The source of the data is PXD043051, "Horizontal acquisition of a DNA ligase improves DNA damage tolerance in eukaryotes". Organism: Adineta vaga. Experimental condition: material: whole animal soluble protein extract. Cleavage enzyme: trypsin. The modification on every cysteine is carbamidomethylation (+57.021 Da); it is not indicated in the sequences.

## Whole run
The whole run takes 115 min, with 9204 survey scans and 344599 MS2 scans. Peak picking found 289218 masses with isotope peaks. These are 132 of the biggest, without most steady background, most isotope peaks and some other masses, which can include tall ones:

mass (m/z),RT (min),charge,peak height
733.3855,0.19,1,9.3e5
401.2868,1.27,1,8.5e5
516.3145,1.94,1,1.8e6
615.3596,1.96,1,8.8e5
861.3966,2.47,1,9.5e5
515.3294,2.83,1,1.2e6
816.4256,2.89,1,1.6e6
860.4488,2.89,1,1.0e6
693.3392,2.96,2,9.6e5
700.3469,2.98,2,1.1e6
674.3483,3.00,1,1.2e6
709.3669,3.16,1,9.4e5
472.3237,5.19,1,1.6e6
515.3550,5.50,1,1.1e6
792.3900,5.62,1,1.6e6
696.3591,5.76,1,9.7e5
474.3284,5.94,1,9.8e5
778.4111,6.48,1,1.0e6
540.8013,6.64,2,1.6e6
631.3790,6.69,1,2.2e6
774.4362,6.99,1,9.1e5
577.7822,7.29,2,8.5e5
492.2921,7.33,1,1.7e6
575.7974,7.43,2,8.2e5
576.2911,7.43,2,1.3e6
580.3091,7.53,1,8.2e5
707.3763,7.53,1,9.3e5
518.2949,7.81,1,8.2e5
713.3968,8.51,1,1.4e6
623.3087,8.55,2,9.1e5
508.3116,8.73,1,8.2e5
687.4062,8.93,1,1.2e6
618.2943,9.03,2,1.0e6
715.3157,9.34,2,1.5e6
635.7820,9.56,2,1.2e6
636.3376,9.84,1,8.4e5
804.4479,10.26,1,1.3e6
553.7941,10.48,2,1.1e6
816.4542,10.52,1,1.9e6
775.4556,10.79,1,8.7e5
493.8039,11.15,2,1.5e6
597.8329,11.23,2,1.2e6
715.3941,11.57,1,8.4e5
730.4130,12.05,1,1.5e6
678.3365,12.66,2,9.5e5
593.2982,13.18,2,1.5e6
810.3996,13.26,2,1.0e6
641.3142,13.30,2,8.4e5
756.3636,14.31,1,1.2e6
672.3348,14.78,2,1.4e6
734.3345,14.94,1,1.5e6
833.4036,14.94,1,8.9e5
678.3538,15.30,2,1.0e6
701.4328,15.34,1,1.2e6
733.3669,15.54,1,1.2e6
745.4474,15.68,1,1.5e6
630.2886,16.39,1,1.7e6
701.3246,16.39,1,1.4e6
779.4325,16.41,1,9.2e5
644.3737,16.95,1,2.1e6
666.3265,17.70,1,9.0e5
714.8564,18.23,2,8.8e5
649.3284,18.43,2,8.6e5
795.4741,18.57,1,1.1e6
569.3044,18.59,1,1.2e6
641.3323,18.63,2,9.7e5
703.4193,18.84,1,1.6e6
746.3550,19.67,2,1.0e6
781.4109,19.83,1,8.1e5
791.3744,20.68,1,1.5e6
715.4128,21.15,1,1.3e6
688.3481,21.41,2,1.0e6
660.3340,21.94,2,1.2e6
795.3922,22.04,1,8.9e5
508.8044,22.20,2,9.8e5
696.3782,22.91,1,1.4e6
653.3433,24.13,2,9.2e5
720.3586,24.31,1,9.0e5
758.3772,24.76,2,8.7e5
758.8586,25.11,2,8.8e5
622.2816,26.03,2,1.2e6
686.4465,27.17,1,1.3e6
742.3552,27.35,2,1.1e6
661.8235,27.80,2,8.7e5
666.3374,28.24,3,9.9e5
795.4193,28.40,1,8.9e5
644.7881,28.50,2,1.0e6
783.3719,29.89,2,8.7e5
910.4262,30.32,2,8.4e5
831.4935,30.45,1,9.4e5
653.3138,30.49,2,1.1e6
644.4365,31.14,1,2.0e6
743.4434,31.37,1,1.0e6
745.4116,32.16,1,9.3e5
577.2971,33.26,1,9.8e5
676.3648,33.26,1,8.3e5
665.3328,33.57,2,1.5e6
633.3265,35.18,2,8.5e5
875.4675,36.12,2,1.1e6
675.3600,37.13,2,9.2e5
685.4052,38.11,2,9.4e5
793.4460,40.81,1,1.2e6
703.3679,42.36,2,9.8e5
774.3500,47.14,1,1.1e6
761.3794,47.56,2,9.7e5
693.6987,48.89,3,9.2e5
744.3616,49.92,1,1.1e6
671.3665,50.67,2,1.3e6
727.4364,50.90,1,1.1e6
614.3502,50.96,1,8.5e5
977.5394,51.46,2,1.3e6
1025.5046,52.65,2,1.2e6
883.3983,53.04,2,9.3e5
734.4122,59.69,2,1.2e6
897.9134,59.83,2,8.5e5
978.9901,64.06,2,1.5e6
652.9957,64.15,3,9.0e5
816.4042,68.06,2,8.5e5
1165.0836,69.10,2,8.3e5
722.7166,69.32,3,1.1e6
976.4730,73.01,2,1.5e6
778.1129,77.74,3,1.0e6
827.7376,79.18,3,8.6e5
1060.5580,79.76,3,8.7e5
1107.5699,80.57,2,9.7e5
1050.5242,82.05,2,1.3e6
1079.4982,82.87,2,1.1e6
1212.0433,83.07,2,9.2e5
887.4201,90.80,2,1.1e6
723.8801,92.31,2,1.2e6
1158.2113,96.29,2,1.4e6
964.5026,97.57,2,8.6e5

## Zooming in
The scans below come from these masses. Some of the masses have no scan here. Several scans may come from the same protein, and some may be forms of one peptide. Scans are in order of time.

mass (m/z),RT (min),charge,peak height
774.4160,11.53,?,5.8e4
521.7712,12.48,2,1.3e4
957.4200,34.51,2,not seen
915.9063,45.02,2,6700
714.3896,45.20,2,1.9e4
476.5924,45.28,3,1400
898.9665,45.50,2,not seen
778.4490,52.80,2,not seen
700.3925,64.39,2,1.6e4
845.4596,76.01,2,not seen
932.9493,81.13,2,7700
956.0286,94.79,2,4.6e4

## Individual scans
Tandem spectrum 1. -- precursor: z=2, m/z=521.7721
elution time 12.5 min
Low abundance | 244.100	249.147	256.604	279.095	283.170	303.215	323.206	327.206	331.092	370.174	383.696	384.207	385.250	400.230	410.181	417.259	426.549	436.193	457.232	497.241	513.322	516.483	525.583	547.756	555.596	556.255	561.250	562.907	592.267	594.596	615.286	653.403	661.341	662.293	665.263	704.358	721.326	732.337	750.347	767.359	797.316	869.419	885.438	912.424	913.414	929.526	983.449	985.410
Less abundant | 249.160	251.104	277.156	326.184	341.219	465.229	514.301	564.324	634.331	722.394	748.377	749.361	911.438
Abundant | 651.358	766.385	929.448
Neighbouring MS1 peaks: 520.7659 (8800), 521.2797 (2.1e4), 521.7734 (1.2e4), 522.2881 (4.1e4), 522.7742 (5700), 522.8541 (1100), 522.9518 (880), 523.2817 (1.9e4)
Marked peaks:
mz,ion
249.160,a2+
277.156,b2+
303.215,y2+
326.184,y5++
383.696,y6++
400.230,y3-NH3+
417.259,y3+
465.229,y7++
564.324,y4+
634.331,y5-NH3+
651.358,y5+
748.377,y6-H2O+
749.361,y6-NH3+
766.385,y6+
911.438,y7-H2O+
912.424,y7-NH3+
929.448,y7+
Rank 1: IYDSFNKR
Confidence: 95%
From: a variant or close relative of P-type domain-containing protein (XAT740_LOCUS31801, A0A815HZB2, Adineta ricciae)

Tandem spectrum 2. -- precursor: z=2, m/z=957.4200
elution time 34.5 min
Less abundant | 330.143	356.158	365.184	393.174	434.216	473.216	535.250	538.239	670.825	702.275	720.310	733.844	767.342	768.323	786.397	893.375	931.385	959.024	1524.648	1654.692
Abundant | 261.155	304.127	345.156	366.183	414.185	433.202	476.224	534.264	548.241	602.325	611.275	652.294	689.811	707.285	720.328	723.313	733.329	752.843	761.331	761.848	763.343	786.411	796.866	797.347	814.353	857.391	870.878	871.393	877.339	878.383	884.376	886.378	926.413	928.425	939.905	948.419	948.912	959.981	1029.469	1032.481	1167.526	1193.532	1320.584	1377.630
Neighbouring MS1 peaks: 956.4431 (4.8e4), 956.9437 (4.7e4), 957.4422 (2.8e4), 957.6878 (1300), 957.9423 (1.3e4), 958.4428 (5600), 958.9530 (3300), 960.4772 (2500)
Marked peaks:
mz,ion
261.155,y2+
304.127,b3-H2O+
345.156,WTG internal
393.174,b4+
433.202,y4+
652.294,y11-NH3++
720.328,y6+
761.331,y14++
796.866,y15++
857.391,y7+
884.376,b17++
928.425,y8+
948.419,parent-H2O++
948.912,parent-NH3++
1029.469,y9+
1320.584,y11+
1377.630,y12+
Rank 1: SSFAGSGQYTAHWTGDNK
Confidence: 99%
From: a variant or close relative of P-type domain-containing protein (XAT740_LOCUS31801, A0A815HZB2, Adineta ricciae)

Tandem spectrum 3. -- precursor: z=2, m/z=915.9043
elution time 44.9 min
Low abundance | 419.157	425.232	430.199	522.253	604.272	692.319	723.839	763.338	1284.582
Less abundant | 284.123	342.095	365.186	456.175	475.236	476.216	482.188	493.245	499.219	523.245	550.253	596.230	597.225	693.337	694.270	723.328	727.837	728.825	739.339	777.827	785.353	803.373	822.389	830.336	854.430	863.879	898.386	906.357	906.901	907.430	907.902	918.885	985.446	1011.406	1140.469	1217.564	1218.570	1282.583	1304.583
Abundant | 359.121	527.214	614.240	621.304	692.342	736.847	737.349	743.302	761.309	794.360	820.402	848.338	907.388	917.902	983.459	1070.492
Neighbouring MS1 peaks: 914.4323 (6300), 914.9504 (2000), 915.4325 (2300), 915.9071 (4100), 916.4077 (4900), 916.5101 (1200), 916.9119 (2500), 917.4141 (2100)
Marked peaks:
mz,ion
284.123,DPA internal
342.095,b3-NH3+
359.121,b3+
365.186,y3+
456.175,b4+
475.236,y4-H2O+
476.216,y4-NH3+
493.245,y4+
499.219,a5+
527.214,b5+
596.230,b6-H2O+
597.225,b6-NH3+
604.272,y5-NH3+
614.240,b6+
621.304,y5+
692.342,y6+
727.837,y13-H2O++
736.847,y13++
737.349,y13++ isotope
743.302,b7-H2O+
761.309,b7+
785.353,y14-H2O++
794.360,y14++
803.373,y7-NH3+
820.402,y7+
830.336,b8-H2O+
848.338,b8+
906.901,parent-H2O++
907.388,parent-NH3++
983.459,y8+
1011.406,b9+
1070.492,y9+
1217.564,y10+
1218.570,y10+ isotope
1304.583,y11+
Rank 1: DQDPASFSYQAQQSMK
Confidence: 99%
From: a variant or close relative of P-type domain-containing protein (XAT740_LOCUS31801, A0A815HZB2, Adineta ricciae)

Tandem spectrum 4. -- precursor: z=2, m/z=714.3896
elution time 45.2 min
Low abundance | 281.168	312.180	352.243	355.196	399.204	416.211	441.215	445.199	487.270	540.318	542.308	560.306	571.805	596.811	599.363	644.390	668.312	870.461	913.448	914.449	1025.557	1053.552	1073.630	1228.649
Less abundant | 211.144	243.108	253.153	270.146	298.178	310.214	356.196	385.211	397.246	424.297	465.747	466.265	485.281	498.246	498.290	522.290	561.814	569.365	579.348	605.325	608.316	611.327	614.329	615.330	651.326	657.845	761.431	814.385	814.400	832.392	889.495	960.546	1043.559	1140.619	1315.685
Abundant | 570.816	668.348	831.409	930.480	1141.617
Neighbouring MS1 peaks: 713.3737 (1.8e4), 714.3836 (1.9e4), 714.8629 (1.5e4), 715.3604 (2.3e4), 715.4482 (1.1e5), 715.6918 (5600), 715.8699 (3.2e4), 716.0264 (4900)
Marked peaks:
mz,ion
211.144,PL internal
270.146,b3-H2O+
298.178,SPL internal
310.214,PLV internal
312.180,y2+
385.211,b4+
397.246,SPLV internal
416.211,y7++
441.215,y3+
465.747,y8++
498.246,y4+
498.290,b5+
522.290,y9++
561.814,y10-H2O++
570.816,y10++
579.348,b6-H2O+
605.325,y11-H2O++
611.327,y5+
614.329,y11++
651.326,y6-NH3+
657.845,y12++
668.348,y6+
814.385,y7-NH3+
831.409,y7+
913.448,y8-NH3+
930.480,y8+
1025.557,y9-H2O+
1043.559,y9+
1140.619,y10+
1141.617,y10+ isotope
Rank 1: LSSPLVYGLGEHR
Confidence: 99%
From: a variant or close relative of P-type domain-containing protein (XAT740_LOCUS31801, A0A815HZB2, Adineta ricciae)

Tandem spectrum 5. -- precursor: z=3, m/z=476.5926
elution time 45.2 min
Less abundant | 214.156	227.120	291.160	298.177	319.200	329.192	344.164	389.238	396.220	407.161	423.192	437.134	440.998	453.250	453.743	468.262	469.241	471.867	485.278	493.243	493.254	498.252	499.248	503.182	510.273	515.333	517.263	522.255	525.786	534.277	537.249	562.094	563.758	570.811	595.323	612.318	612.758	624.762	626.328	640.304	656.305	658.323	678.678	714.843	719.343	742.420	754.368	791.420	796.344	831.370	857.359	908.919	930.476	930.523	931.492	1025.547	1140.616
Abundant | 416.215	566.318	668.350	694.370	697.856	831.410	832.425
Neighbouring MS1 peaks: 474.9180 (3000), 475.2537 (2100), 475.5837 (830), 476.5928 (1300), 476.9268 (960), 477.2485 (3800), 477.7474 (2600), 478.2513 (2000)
The same neutral mass as scan 4, in a different charge state and at about the same time. Shared peaks include that scan's y6+, y7+, y7++, y8+, y10+ and y10++.
Marked peaks:
mz,ion
298.177,SPL internal
416.215,y7++
570.811,y10++
668.350,y6+
742.420,b7-H2O+
831.410,y7+
930.476,y8+
930.523,b9+
1025.547,y9-H2O+
1140.616,y10+
Rank 1: LSSPLVYGLGEHR
Confidence: 90%
From: a variant or close relative of P-type domain-containing protein (XAT740_LOCUS31801, A0A815HZB2, Adineta ricciae)

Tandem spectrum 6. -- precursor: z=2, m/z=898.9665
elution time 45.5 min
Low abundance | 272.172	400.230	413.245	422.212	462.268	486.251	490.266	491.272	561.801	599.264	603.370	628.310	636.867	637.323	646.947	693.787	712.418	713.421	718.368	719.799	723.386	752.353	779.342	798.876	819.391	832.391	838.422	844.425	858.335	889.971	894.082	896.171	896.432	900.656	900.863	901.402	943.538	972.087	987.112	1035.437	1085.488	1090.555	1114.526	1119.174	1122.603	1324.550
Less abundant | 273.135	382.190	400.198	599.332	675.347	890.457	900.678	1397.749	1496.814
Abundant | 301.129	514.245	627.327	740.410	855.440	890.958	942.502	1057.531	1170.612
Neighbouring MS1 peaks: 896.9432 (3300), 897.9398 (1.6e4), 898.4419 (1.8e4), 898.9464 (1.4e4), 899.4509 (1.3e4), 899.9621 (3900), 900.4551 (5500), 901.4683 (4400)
Marked peaks:
mz,ion
273.135,a2+
301.129,b2+
382.190,b3-H2O+
400.198,b3+
486.251,a4+
514.245,b4+
561.801,b10++
599.332,a5+
627.327,b5+
675.347,y7+
712.418,a6+
723.386,b6-NH3+
740.410,b6+
838.422,b7-NH3+
855.440,b7+
889.971,parent-H2O++
890.457,parent-NH3++
890.958,parent-NH3++ isotope
942.502,y10+
1057.531,y11+
1122.603,b10+
1170.612,y12+
1397.749,y14+
1496.814,y15+
Rank 1: HYVNIIDPGISSIQSPG
Confidence: 90%
From: a variant or close relative of P-type domain-containing protein (XAT740_LOCUS31801, A0A815HZB2, Adineta ricciae)

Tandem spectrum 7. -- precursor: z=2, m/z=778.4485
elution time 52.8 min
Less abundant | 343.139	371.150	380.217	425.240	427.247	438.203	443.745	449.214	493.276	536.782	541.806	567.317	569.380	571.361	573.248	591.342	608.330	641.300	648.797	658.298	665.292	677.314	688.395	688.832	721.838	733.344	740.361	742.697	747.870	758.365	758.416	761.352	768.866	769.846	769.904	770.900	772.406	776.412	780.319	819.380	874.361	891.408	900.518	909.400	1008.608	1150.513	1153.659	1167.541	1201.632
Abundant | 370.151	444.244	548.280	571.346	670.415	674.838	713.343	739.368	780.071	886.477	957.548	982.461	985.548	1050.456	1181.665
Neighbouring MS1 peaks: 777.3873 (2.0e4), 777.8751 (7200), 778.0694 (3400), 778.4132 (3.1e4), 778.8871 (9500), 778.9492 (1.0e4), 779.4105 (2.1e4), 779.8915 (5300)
Marked peaks:
mz,ion
425.240,PVVE internal
443.745,b7++
449.214,b3+
493.276,b8++
541.806,b9++
548.280,b4+
571.346,y5+
591.342,b10++
670.415,y6+
758.416,b6+
886.477,b7+
957.548,a8+
985.548,b8+
1008.608,y9+
1181.665,b10+
Rank 1: RYEVPLQVPVVEK
Confidence: 99%
From: a variant or close relative of P-type domain-containing protein (XAT740_LOCUS31801, A0A815HZB2, Adineta ricciae)

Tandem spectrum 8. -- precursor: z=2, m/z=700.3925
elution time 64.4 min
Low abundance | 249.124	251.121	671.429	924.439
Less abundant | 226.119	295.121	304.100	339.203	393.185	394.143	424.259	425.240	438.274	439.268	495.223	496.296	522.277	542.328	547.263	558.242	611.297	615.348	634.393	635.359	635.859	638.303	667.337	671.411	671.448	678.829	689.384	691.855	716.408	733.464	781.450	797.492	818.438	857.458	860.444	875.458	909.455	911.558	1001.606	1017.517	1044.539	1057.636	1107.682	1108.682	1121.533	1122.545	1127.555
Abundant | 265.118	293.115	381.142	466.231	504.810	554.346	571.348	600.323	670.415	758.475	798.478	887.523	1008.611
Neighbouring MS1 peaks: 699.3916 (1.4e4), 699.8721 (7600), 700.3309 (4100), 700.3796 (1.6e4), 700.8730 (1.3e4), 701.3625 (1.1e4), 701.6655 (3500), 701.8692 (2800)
Compared with scan 7, this peptide measures about 156.11 Da lighter. Shared peaks include that scan's y5+, y6+ and y9+.
Marked peaks:
mz,ion
265.118,a2+
293.115,b2+
339.203,PLQ internal
424.259,QVPV internal
425.240,PVVE internal
438.274,VPLQ internal
496.296,y9-NH3++
504.810,y9++
554.346,y10++
571.348,y5+
634.393,PLQVPV internal
670.415,y6+
781.450,y7-NH3+
798.478,y7+
911.558,y8+
1008.611,y9+
1107.682,y10+
Rank 1: YEVPLQVPVVEK
Confidence: 99%
From: a variant or close relative of P-type domain-containing protein (XAT740_LOCUS31801, A0A815HZB2, Adineta ricciae)

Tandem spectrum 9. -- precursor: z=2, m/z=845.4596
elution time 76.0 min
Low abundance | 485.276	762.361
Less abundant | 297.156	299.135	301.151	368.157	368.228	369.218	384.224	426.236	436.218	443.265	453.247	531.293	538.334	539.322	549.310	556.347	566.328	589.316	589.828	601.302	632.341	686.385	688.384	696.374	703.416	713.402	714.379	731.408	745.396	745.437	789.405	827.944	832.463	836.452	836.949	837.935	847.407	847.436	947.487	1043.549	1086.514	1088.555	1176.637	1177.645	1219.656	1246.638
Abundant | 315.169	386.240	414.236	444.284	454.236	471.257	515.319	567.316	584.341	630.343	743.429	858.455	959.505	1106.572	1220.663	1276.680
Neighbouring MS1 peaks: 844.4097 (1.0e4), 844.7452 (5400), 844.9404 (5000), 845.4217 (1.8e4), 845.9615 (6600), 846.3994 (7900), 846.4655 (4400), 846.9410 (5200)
Marked peaks:
mz,ion
297.156,b3-H2O+
301.151,SNV internal
315.169,b3+
384.224,NVGL internal
386.240,a4+
414.236,b4+
443.265,a5+
444.284,y4+
453.247,b5-H2O+
454.236,b5-NH3+
471.257,b5+
515.319,y5+
556.347,a6+
566.328,b6-H2O+
567.316,b6-NH3+
584.341,b6+
630.343,y6+
688.384,y13++
703.416,a7+
713.402,b7-H2O+
714.379,b7-NH3+
731.408,b7+
743.429,y7+
745.396,y14++
832.463,b8+
836.452,parent-H2O++
836.949,parent-NH3++
858.455,y8+
947.487,b9+
959.505,y9+
1043.549,b10-NH3+
1088.555,y10-H2O+
1106.572,y10+
1219.656,y11+
1220.663,y11+ isotope
1246.638,b12+
1276.680,y12+
Rank 1: LSNVGLFTDLDAPISK
Confidence: 99%
From: a variant or close relative of P-type domain-containing protein (XAT740_LOCUS31801, A0A815HZB2, Adineta ricciae)

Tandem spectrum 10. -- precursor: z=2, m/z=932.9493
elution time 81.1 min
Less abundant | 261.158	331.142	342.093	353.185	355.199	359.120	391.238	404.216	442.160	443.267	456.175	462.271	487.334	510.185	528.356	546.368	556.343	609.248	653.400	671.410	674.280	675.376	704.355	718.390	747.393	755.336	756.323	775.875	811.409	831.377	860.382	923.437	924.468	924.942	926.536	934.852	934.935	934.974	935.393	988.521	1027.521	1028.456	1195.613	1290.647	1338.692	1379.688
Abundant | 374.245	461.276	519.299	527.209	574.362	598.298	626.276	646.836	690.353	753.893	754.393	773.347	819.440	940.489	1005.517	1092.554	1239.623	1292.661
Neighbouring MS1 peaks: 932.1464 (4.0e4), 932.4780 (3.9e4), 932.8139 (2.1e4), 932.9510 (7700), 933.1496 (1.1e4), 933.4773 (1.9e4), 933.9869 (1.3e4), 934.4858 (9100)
Marked peaks:
mz,ion
342.093,b3-NH3+
359.120,b3+
391.238,y3+
456.175,b4+
510.185,b5-NH3+
519.299,y4+
527.209,b5+
609.248,b6-NH3+
626.276,b6+
718.390,y6+
753.893,y13++
754.393,y13++ isotope
755.336,b7-H2O+
756.323,b7-NH3+
773.347,b7+
811.409,y14++
819.440,y7+
860.382,b8+
1005.517,y8+
1028.456,b9-H2O+
1092.554,y9+
1239.623,y10+
1338.692,y11+
Rank 1: DQDPAVFSWTAQQIMK
Confidence: 99%
From: a variant or close relative of P-type domain-containing protein (XAT740_LOCUS31801, A0A815HZB2, Adineta ricciae)
Another precursor seems to contribute: LFLISPPASPPVGWEQK, charge 2, m/z 933.51; its peaks: b2+ 261.158, b3+ 374.245, y3+ 404.216, b5+ 574.362, b6+ 671.410, b9+ 926.536, y8+ 940.489, y9+ 1027.521, y11+ 1195.613, y12+ 1292.661, y13+ 1379.688

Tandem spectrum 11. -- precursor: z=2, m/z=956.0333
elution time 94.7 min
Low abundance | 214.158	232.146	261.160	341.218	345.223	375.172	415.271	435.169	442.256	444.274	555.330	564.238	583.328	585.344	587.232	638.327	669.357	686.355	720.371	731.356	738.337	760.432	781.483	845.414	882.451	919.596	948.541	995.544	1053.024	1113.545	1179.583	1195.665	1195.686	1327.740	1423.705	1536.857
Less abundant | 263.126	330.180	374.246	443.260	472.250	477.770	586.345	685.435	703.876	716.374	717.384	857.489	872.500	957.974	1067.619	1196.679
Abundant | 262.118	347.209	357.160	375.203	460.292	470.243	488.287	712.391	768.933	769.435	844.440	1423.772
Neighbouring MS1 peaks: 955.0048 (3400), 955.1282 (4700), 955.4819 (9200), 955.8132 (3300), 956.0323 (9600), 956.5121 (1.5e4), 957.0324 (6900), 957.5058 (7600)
Marked peaks:
mz,ion
261.160,FI internal
262.118,b3+
341.218,NLI internal
345.223,y3+
347.209,a4+
357.160,PMQ internal
374.246,FII internal
375.203,b4+
460.292,a5+
470.243,IPMQ internal
477.770,y9++
488.287,b5+
585.344,b6+
685.435,y6+
703.876,y13-NH3++
712.391,y13++
716.374,b7+
768.933,y14++
769.435,y14++ isotope
844.440,b8+
857.489,y8+
1067.619,y10+
1195.686,y11+
1423.772,y13+
1536.857,y14+
Rank 1: GGFIIPMQIPGDNLIIGR
Confidence: 99%
From: a variant or close relative of P-type domain-containing protein (XAT740_LOCUS31801, A0A815HZB2, Adineta ricciae)

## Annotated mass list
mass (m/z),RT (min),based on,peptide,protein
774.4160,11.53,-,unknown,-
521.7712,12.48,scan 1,IYDSFNKR,a variant or close relative of P-type domain-containing protein (A0A815HZB2)
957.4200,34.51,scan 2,SSFAGSGQYTAHWTGDNK,a variant or close relative of P-type domain-containing protein (A0A815HZB2)
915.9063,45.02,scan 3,DQDPASFSYQAQQSMK,a variant or close relative of P-type domain-containing protein (A0A815HZB2)
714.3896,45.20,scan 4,LSSPLVYGLGEHR,a variant or close relative of P-type domain-containing protein (A0A815HZB2)
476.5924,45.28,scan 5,LSSPLVYGLGEHR,a variant or close relative of P-type domain-containing protein (A0A815HZB2)
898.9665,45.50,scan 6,HYVNIIDPGISSIQSPG,a variant or close relative of P-type domain-containing protein (A0A815HZB2)
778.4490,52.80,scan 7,RYEVPLQVPVVEK,a variant or close relative of P-type domain-containing protein (A0A815HZB2)
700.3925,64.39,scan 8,YEVPLQVPVVEK,a variant or close relative of P-type domain-containing protein (A0A815HZB2)
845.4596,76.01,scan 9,LSNVGLFTDLDAPISK,a variant or close relative of P-type domain-containing protein (A0A815HZB2)
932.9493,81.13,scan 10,DQDPAVFSWTAQQIMK,a variant or close relative of P-type domain-containing protein (A0A815HZB2)
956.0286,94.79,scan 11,GGFIIPMQIPGDNLIIGR,a variant or close relative of P-type domain-containing protein (A0A815HZB2)

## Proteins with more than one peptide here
- Scans 1, 2, 3, 4, 5, 6, 7, 8, 9, 10 and 11: 10 peptides of P-type domain-containing protein (XAT740_LOCUS31801, A0A815HZB2, Adineta ricciae) or of its close relatives.